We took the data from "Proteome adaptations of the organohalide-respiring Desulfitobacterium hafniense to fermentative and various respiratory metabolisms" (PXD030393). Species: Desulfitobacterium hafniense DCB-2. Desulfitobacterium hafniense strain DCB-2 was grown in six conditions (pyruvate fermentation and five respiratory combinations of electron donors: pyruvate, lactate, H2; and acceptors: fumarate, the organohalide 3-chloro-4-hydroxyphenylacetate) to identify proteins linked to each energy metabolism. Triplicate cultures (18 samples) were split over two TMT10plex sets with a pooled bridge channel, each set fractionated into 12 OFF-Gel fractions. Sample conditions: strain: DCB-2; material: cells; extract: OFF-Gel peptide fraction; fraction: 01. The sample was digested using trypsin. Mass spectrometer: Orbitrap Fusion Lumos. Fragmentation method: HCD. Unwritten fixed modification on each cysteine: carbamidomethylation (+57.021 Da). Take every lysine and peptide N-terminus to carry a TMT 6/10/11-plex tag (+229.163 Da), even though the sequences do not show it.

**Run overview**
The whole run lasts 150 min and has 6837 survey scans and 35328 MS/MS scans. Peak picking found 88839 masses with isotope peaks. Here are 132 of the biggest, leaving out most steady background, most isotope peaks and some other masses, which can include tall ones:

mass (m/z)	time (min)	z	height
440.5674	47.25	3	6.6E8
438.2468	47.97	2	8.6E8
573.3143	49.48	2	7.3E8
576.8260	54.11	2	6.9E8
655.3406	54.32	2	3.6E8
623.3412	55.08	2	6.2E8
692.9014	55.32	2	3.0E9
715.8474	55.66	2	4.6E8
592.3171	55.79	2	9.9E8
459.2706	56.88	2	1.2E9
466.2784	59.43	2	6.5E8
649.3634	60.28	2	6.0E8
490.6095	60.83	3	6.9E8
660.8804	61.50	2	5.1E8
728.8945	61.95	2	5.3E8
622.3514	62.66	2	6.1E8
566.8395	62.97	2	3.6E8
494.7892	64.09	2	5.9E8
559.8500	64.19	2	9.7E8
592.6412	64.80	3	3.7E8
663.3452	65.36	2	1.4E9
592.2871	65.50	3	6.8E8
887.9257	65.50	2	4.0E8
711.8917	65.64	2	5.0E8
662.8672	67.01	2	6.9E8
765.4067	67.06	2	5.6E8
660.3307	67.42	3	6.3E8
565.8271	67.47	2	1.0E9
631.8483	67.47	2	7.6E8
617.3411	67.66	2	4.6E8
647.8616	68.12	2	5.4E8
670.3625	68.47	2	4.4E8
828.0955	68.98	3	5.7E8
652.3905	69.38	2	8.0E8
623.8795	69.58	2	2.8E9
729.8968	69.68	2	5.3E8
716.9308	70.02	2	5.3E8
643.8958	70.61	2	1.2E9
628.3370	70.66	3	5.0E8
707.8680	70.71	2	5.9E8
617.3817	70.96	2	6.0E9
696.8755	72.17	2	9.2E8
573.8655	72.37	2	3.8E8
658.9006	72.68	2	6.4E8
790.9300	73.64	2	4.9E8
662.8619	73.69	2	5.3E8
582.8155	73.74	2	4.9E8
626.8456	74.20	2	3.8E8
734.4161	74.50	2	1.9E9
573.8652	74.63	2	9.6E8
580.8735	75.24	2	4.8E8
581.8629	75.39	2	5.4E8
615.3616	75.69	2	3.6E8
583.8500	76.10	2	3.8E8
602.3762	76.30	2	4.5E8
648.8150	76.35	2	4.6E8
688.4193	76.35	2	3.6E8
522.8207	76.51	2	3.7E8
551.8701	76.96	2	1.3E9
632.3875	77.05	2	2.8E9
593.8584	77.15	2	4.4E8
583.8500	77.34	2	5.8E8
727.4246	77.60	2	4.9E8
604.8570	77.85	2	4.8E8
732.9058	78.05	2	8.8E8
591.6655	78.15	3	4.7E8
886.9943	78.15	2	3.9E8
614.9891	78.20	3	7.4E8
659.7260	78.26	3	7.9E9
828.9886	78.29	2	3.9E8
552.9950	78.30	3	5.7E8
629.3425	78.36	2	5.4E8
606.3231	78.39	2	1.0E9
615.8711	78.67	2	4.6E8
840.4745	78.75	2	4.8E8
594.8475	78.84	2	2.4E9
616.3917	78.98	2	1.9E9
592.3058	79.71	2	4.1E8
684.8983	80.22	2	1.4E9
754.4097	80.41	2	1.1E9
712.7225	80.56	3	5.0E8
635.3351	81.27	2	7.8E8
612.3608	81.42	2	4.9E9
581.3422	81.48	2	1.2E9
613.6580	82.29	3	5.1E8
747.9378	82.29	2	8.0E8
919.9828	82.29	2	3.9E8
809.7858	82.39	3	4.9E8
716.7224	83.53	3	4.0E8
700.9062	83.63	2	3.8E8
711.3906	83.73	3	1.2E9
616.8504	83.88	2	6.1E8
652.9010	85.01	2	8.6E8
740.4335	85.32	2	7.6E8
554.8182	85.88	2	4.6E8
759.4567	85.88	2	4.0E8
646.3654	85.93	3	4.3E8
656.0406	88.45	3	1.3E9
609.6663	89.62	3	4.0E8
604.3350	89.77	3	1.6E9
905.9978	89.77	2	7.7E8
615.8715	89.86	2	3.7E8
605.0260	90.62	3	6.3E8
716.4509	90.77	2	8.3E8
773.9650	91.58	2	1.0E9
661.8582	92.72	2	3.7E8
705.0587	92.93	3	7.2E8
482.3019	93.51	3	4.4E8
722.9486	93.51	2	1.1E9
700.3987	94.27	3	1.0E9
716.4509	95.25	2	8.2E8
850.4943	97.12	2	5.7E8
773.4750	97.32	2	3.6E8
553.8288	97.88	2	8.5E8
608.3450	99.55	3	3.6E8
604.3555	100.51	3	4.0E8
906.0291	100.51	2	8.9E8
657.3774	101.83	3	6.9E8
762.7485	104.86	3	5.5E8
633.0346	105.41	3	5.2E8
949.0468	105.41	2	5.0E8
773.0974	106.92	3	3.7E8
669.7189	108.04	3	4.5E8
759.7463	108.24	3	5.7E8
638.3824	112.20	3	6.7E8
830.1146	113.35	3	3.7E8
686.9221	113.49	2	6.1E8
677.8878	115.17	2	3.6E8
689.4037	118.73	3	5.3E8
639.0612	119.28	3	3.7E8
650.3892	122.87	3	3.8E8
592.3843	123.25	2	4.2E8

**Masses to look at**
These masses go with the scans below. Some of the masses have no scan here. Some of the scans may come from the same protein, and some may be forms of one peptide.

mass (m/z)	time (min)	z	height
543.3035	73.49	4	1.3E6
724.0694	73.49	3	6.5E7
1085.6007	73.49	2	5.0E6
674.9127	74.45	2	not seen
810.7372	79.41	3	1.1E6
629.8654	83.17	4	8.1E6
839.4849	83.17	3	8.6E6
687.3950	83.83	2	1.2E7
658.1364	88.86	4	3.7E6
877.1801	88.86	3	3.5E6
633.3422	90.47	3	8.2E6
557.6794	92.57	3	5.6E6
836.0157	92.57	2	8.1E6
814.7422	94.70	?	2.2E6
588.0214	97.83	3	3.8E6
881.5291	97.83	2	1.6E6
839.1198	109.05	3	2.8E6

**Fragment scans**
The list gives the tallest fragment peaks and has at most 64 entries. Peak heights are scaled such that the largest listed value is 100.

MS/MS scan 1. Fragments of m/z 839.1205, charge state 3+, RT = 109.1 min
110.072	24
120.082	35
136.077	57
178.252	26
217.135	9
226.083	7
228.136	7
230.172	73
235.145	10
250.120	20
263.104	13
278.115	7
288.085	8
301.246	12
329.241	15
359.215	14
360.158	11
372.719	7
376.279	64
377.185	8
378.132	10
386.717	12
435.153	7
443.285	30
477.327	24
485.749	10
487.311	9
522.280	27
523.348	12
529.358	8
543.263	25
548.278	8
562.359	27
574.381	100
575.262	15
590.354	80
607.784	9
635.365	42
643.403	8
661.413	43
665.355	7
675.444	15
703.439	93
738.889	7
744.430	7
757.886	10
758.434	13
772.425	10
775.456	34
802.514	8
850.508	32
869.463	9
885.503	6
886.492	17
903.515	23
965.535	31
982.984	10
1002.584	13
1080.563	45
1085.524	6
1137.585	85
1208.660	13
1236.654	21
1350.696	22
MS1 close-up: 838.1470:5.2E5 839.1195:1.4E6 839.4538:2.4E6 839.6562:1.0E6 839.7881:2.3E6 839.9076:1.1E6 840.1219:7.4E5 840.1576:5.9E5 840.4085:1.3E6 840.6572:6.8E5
Annotated peaks:
376.279 → y1 +K
477.327 → y2 +T
574.381 → y3 +P
661.413 → y4 +S
775.456 → y5 +N
903.515 → y6 +Q
1002.584 → y7 +V
329.241 → b1 +V
443.285 → b2 +N
590.354 → b3 +F
703.439 → b4 +I
850.508 → b5 +F
965.535 → b6 +D
1080.563 → b7 +D
1137.585 → b8 +G
1236.654 → b9 +V
1350.696 → b10 +N
643.403 → y4-H2O
758.434 → y5-NH3
885.503 → y6-H2O
886.492 → y6-NH3
301.246 → a1
562.359 → a3
675.444 → a4
1208.660 → a9
228.136 → internal VQ
250.120 → internal NY-CO
263.104 → internal FD
278.115 → internal NY
288.085 → internal DDG
377.185 → internal VNY
378.132 → internal FDD
435.153 → internal FDDG
120.082 → immonium F
136.077 → immonium Y
230.172 → intact tag
What it could be:
- VNFIFDDGVNYVQNSPTK (confidence 0.99)
Protein: Polyamine aminopropyltransferase (speE, B8FZR1)

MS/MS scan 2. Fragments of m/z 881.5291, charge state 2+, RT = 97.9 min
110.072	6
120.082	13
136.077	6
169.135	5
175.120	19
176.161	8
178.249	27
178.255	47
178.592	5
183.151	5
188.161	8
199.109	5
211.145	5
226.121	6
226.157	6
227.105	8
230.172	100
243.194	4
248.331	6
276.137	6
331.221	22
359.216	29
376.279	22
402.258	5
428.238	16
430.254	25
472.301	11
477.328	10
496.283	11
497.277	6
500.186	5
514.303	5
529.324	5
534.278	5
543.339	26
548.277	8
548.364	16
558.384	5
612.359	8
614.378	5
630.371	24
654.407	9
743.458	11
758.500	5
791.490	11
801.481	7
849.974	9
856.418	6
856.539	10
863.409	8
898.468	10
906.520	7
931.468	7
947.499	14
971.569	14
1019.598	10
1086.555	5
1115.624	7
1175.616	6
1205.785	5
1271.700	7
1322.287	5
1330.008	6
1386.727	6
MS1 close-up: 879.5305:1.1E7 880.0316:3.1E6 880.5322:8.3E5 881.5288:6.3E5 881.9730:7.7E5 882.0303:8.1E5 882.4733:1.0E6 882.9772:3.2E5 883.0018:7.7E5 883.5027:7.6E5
Annotated peaks:
376.279 → y1 +K
477.328 → y2 +T
548.364 → y3 +A
791.490 → y6 +SGV
906.520 → y7 +D
1019.598 → y8 +I
359.216 → b1 +E
430.254 → b2 +A
543.339 → b3 +L
630.371 → b4 +S
743.458 → b5 +L
856.539 → b6 +I
971.569 → b7 +D
1115.624 → b9 +SG
612.359 → b4-H2O
331.221 → a1
402.258 → a2
230.172 → intact tag
What it could be:
- EALSLIDSGVATK (confidence 0.99)
Protein: L-gulonate 3-dehydrogenase (Dhaf_3999, B8FSZ3)

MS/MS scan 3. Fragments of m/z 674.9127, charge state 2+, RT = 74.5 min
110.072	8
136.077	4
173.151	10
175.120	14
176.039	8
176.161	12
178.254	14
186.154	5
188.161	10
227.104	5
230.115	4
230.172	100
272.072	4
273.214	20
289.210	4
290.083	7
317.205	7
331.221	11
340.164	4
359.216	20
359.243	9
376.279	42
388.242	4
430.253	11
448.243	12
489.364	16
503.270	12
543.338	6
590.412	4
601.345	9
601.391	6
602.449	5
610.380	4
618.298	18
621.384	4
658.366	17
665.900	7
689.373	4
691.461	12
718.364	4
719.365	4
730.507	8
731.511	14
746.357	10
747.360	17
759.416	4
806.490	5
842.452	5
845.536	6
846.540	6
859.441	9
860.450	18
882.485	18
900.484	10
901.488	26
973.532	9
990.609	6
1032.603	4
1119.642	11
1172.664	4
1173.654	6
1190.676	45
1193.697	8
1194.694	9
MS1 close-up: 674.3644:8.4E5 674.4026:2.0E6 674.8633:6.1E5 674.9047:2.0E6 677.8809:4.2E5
Annotated peaks:
376.279 → y1 +K
489.364 → y2 +I
590.412 → y3 +T
691.461 → y4 +T
806.490 → y5 +D
990.609 → y7 +AI
359.216 → b1 +E
430.253 → b2 +A
543.338 → b3 +I
658.366 → b4 +D
759.416 → b5 +T
842.452 → b6-H2O
331.221 → a1
230.172 → intact tag
What it could be:
- EAIDTTIK (confidence 0.99)
Protein: L-gulonate 3-dehydrogenase (Dhaf_3999, B8FSZ3)

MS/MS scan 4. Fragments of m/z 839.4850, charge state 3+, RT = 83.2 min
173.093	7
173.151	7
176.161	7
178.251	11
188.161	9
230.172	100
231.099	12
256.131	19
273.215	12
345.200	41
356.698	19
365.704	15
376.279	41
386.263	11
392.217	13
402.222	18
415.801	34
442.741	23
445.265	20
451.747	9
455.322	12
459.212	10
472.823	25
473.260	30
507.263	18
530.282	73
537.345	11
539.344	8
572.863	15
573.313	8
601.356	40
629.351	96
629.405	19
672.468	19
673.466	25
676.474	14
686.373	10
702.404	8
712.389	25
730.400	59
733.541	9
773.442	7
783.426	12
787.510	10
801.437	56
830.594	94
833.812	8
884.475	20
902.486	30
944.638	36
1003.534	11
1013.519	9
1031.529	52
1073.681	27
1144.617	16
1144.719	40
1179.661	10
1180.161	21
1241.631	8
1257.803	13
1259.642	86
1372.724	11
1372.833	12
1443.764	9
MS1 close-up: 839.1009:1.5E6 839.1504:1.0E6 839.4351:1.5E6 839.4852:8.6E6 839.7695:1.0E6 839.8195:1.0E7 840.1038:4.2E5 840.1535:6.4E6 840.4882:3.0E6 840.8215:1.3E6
Annotated peaks:
376.279 → y1 +K
733.541 → y2 +K
830.594 → y3 +P
415.801 → y3++
944.638 → y4 +N
472.823 → y4++
1073.681 → y5 +E
537.345 → y5++
1144.719 → y6 +A
572.863 → y6++
1257.803 → y7 +I
629.405 → y7++
1372.833 → y8 +D
345.200 → b1 +D
402.222 → b2 +G
473.260 → b3 +A
530.282 → b4 +G
629.351 → b5 +V
730.400 → b6 +T
801.437 → b7 +A
902.486 → b8 +T
1031.529 → b9 +E
1144.617 → b10 +L
1259.642 → b11 +D
1372.724 → b12 +I
1443.764 → b13 +A
712.389 → b6-H2O
783.426 → b7-H2O
884.475 → b8-H2O
1013.519 → b9-H2O
1241.631 → b11-H2O
445.265 → a3
601.356 → a5
702.404 → a6
773.442 → a7
1003.534 → a9
833.812 → precursor-NH3+++
173.093 → internal TA
231.099 → internal TE
455.322 → internal PK
459.212 → internal TELD
230.172 → intact tag
What it could be:
- DGAGVTATELDIAENPKK (confidence 0.99)
Protein: Lipoprotein (Dhaf_1485, B8FP12)

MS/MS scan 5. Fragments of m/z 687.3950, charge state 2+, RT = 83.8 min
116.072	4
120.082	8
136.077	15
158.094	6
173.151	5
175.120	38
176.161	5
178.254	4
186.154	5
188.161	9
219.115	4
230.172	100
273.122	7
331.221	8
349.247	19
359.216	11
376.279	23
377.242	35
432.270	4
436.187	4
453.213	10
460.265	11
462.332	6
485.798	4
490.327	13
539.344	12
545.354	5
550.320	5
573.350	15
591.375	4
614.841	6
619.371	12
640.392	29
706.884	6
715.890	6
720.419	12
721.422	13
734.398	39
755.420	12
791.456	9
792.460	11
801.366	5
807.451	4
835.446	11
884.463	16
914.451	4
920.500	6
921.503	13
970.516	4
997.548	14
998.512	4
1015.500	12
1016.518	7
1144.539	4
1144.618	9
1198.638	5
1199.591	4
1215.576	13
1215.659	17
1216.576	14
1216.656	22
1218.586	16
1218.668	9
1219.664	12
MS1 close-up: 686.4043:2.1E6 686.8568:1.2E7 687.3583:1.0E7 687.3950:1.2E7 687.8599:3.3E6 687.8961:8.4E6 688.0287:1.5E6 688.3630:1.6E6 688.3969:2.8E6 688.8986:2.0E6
Annotated peaks:
376.279 → y1 +K
539.344 → y2 +Y
640.392 → y3 +T
755.420 → y4 +D
884.463 → y5 +E
997.548 → y6 +I
377.242 → b1 +F
490.327 → b2 +I
619.371 → b3 +E
734.398 → b4 +D
835.446 → b5 +T
998.512 → b6 +Y
349.247 → a1
462.332 → a2
591.375 → a3
807.451 → a5
970.516 → a6
120.082 → immonium F
136.077 → immonium Y
230.172 → intact tag
What it could be:
- FIEDTYK (confidence 0.99)
Protein: Lipoprotein (Dhaf_1485, B8FP12)
Probable co-eluting peptide: ETLFAEYDR/2 at m/z 686.86, with y1 175.120, y3 453.213, b2 460.265, b3 573.350, b4 720.419, b5 791.456, b6 920.500

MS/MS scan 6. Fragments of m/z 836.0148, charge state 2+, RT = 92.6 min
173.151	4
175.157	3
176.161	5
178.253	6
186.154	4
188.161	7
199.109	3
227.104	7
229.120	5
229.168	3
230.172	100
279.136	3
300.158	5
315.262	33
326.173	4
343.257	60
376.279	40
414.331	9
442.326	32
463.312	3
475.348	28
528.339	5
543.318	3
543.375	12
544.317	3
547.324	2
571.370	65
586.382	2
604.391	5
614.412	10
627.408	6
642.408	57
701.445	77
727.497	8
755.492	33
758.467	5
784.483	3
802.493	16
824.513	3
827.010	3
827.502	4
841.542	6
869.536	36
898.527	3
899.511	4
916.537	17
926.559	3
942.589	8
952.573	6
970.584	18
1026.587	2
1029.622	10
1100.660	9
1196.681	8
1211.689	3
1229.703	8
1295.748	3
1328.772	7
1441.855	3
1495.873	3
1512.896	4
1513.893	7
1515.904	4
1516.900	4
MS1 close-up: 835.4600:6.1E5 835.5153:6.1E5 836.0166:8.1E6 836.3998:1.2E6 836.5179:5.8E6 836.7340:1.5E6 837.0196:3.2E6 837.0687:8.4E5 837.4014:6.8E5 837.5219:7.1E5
Annotated peaks:
376.279 → y1 +K
475.348 → y2 +V
604.391 → y3 +E
701.445 → y4 +P
802.493 → y5 +T
916.537 → y6 +N
1029.622 → y7 +L
1100.660 → y8 +A
1229.703 → y9 +E
1328.772 → y10 +V
343.257 → b1 +L
442.326 → b2 +V
571.370 → b3 +E
642.408 → b4 +A
755.492 → b5 +L
869.536 → b6 +N
970.584 → b7 +T
1196.681 → b9 +PE
1295.748 → b10 +V
586.382 → y3-H2O
784.483 → y5-H2O
898.527 → y6-H2O
899.511 → y6-NH3
1211.689 → y9-H2O
952.573 → b7-H2O
315.262 → a1
414.331 → a2
543.375 → a3
614.412 → a4
727.497 → a5
841.542 → a6
942.589 → a7
827.010 → precursor-H2O++
827.502 → precursor-NH3++
199.109 → internal TP
227.104 → internal PE
229.120 → internal VE
300.158 → internal VEA
326.173 → internal PEV
230.172 → intact tag
What it could be:
- LVEALNTPEVK (confidence 0.99)
Protein: Lipoprotein (Dhaf_1485, B8FP12)

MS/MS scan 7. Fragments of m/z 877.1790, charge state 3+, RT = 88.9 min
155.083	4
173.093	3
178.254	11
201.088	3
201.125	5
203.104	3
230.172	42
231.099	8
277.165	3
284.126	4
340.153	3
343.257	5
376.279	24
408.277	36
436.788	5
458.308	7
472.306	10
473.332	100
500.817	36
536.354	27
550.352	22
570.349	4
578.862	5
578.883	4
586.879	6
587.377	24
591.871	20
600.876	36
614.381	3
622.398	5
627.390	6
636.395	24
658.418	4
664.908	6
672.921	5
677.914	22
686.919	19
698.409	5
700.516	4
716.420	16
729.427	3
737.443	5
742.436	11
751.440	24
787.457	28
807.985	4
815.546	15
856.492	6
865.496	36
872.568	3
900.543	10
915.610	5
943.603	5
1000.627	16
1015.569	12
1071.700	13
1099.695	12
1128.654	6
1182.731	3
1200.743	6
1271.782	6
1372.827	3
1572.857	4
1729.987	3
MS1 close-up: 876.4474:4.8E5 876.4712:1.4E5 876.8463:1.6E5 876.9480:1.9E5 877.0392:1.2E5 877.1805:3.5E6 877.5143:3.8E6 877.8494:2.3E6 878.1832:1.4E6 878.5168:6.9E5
Annotated peaks:
376.279 → y1 +K
473.332 → y2 +P
587.377 → y3 +N
716.420 → y4 +E
787.457 → y5 +A
900.543 → y6 +I
1015.569 → y7 +D
1128.654 → y8 +L
343.257 → b1 +L
700.516 → b2 +K
815.546 → b3 +D
408.277 → b3++
872.568 → b4 +G
436.788 → b4++
943.603 → b5 +A
472.306 → b5++
1000.627 → b6 +G
500.817 → b6++
1099.695 → b7 +V
550.352 → b7++
1200.743 → b8 +T
600.876 → b8++
1271.782 → b9 +A
636.395 → b9++
1372.827 → b10 +T
686.919 → b10++
751.440 → b11++ +E
807.985 → b12++ +L
1729.987 → b13 +D
865.496 → b13++
570.349 → y3-NH3
698.409 → y4-H2O
1182.731 → b8-H2O
591.871 → b8-H2O++
627.390 → b9-H2O++
677.914 → b10-H2O++
742.436 → b11-H2O++
856.492 → b13-H2O++
915.610 → a5
1071.700 → a7
155.083 → internal TA-H2O
173.093 → internal TA
201.088 → internal AE
201.125 → internal VT
203.104 → internal TE-CO
231.099 → internal TE
230.172 → intact tag
What it could be:
- LKDGAGVTATELDIAENPK (confidence 0.99)
Protein: Lipoprotein (Dhaf_1485, B8FP12)

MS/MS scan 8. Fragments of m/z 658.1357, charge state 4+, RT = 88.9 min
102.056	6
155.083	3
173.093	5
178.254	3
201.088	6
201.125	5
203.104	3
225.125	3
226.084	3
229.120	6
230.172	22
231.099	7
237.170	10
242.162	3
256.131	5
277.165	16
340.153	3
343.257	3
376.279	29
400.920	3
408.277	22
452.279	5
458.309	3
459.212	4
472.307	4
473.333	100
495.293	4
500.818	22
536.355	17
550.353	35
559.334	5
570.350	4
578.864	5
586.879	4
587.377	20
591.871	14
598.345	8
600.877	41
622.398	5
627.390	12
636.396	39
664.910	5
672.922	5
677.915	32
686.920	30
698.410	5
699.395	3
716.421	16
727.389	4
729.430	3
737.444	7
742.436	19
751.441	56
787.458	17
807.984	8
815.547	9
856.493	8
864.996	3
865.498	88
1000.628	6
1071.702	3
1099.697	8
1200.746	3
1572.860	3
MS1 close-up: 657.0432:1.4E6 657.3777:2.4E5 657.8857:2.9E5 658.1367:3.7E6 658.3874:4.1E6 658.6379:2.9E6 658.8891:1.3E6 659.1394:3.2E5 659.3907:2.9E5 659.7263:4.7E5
The same neutral mass as scan 7, at another charge and at about the same time. Shared peaks include scan 7's b11++, b12++, b13++, y1, y2, y3, y4 and y5.
Annotated peaks:
376.279 → y1 +K
473.333 → y2 +P
237.170 → y2++
587.377 → y3 +N
716.421 → y4 +E
787.458 → y5 +A
343.257 → b1 +L
815.547 → b3 +KD
408.277 → b3++
472.307 → b5++ +GA
1000.628 → b6 +G
500.818 → b6++
1099.697 → b7 +V
550.353 → b7++
1200.746 → b8 +T
600.877 → b8++
636.396 → b9++ +A
686.920 → b10++ +T
751.441 → b11++ +E
807.984 → b12++ +L
865.498 → b13++ +D
570.350 → y3-NH3
698.410 → y4-H2O
699.395 → y4-NH3
591.871 → b8-H2O++
627.390 → b9-H2O++
677.915 → b10-H2O++
742.436 → b11-H2O++
856.493 → b13-H2O++
1071.702 → a7
155.083 → internal TA-H2O
173.093 → internal TA
201.088 → internal AE
201.125 → internal VT
203.104 → internal TE-CO
229.120 → internal LD
231.099 → internal TE
459.212 → internal TELD
102.056 → immonium E
230.172 → intact tag
What it could be:
- LKDGAGVTATELDIAENPK (confidence 0.99)
Protein: Lipoprotein (Dhaf_1485, B8FP12)

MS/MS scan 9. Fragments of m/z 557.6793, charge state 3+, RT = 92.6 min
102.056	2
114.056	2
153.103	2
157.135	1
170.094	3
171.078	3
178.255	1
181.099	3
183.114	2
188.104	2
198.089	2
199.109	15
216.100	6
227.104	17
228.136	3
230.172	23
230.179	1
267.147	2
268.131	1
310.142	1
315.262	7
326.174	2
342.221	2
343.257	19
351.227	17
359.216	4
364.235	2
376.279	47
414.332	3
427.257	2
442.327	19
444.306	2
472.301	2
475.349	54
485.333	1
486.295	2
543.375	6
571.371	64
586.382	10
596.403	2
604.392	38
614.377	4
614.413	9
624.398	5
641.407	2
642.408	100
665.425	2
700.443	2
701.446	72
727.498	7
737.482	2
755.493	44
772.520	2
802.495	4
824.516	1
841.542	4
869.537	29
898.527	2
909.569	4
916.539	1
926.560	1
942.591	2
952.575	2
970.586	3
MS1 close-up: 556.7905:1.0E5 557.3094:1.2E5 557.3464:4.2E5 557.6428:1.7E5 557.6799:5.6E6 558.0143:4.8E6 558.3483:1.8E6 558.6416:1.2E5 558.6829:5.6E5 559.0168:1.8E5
Same neutral mass as scan 6, at another charge and at about the same time. Recurring here: that scan's b6, b7, y1, y2, y3, y4, y5 and y6.
Annotated peaks:
376.279 → y1 +K
475.349 → y2 +V
604.392 → y3 +E
701.446 → y4 +P
351.227 → y4++
802.495 → y5 +T
916.539 → y6 +N
343.257 → b1 +L
442.327 → b2 +V
571.371 → b3 +E
642.408 → b4 +A
755.493 → b5 +L
869.537 → b6 +N
970.586 → b7 +T
586.382 → y3-H2O
342.221 → y4-H2O++
898.527 → y6-H2O
624.398 → b4-H2O
737.482 → b5-H2O
952.575 → b7-H2O
315.262 → a1
414.332 → a2
543.375 → a3
614.413 → a4
727.498 → a5
841.542 → a6
942.591 → a7
181.099 → internal TP-H2O
188.104 → internal NT-CO
198.089 → internal NT-H2O
199.109 → internal TP
216.100 → internal NT
227.104 → internal PE
228.136 → internal LN
326.174 → internal PEV
102.056 → immonium E
230.172 → intact tag
What it could be:
- LVEALNTPEVK (confidence 0.99)
Protein: Lipoprotein (Dhaf_1485, B8FP12)

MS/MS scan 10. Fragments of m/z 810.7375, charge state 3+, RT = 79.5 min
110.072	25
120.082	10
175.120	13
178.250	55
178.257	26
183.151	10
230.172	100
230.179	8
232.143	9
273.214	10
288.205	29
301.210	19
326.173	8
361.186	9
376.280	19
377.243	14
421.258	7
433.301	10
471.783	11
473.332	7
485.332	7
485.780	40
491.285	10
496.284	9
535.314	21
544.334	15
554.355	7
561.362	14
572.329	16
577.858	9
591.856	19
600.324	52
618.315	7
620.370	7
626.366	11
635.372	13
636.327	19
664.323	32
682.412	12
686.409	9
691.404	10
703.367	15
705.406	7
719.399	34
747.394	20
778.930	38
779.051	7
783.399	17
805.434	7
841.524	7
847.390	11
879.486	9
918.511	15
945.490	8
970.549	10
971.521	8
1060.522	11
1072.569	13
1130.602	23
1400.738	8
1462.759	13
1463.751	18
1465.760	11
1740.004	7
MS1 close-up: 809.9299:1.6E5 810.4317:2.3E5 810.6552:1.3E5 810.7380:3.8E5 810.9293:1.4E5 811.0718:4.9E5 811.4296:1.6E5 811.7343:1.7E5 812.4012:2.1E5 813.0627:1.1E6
Annotated peaks:
175.120 → y1 +R
232.143 → y2 +G
361.186 → y3 +E
971.521 → y9
1072.569 → y10 +T
618.315 → b3 +DLC
847.390 → b5 +ND
783.399 → y15-H2O++
110.072 → immonium H
230.172 → intact tag
What it could be:
- DLCNDTSVSHTLTAPIDEGR (confidence 0.90)
Protein: L-gulonate 3-dehydrogenase (Dhaf_3999, B8FSZ3)

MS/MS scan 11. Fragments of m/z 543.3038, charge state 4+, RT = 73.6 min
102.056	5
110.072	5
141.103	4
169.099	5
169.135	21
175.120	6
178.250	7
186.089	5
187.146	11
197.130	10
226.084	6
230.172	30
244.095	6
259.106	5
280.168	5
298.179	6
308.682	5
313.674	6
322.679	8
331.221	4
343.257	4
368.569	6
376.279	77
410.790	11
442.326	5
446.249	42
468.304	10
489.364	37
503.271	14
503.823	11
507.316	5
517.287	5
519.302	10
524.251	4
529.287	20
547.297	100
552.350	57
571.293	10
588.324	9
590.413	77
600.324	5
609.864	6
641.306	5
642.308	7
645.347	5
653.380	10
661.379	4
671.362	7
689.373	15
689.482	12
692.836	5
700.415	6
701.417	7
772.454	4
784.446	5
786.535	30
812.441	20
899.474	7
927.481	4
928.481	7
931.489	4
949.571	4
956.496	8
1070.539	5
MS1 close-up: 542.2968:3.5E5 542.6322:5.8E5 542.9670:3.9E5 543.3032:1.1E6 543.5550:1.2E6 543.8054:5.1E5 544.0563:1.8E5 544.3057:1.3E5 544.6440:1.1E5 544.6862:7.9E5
Annotated peaks:
376.279 → y1 +K
489.364 → y2 +I
590.413 → y3 +T
689.482 → y4 +V
786.535 → y5 +P
331.221 → b1 +T
446.249 → b2 +D
547.297 → b3 +T
812.441 → b6 +PPA
899.474 → b7 +S
956.496 → b8 +G
1070.539 → b9 +N
529.287 → b3-H2O
519.302 → a3
784.446 → a6
141.103 → internal PA-CO
169.099 → internal PA
169.135 → internal PV-CO
186.089 → internal NA
197.130 → internal PV
226.084 → internal NE-H2O
244.095 → internal NE
259.106 → internal SGN
280.168 → internal PVT-H2O
298.179 → internal PVT
524.251 → internal PPASGN
102.056 → immonium E
230.172 → intact tag
What it could be:
- TDTPPASGNANEPVTIK (confidence 0.99)
Protein: Lipoprotein (Dhaf_1485, B8FP12)

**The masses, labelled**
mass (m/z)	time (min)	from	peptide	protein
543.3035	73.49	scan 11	TDTPPASGNANEPVTIK	Lipoprotein (B8FP12)
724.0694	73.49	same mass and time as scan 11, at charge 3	TDTPPASGNANEPVTIK	Lipoprotein (B8FP12)
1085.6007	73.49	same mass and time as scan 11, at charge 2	TDTPPASGNANEPVTIK	Lipoprotein (B8FP12)
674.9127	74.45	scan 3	EAIDTTIK	L-gulonate 3-dehydrogenase (B8FSZ3)
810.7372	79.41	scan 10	DLCNDTSVSHTLTAPIDEGR	L-gulonate 3-dehydrogenase (B8FSZ3)
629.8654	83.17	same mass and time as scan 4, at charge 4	DGAGVTATELDIAENPKK	Lipoprotein (B8FP12)
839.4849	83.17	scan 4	DGAGVTATELDIAENPKK	Lipoprotein (B8FP12)
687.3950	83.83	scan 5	FIEDTYK	Lipoprotein (B8FP12)
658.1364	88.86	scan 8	LKDGAGVTATELDIAENPK	Lipoprotein (B8FP12)
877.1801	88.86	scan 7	LKDGAGVTATELDIAENPK	Lipoprotein (B8FP12)
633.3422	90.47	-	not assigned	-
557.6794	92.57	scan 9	LVEALNTPEVK	Lipoprotein (B8FP12)
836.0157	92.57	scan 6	LVEALNTPEVK	Lipoprotein (B8FP12)
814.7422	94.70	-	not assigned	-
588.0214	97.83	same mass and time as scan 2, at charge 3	EALSLIDSGVATK	L-gulonate 3-dehydrogenase (B8FSZ3)
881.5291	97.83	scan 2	EALSLIDSGVATK	L-gulonate 3-dehydrogenase (B8FSZ3)
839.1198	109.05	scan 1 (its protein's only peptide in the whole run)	VNFIFDDGVNYVQNSPTK	speE (rests on one peptide)

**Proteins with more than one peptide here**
- Scans 2, 3 and 10: 3 peptides of L-gulonate 3-dehydrogenase (Dhaf_3999, B8FSZ3). These scans cover residues 204-224 and 258-277 of its 318 residues.
- Scans 4, 5, 6, 7, 8, 9 and 11: 5 peptides of Lipoprotein (Dhaf_1485, B8FP12). These scans cover residues 30-46, 167-186, 256-266 and 268-274 of its 281 residues.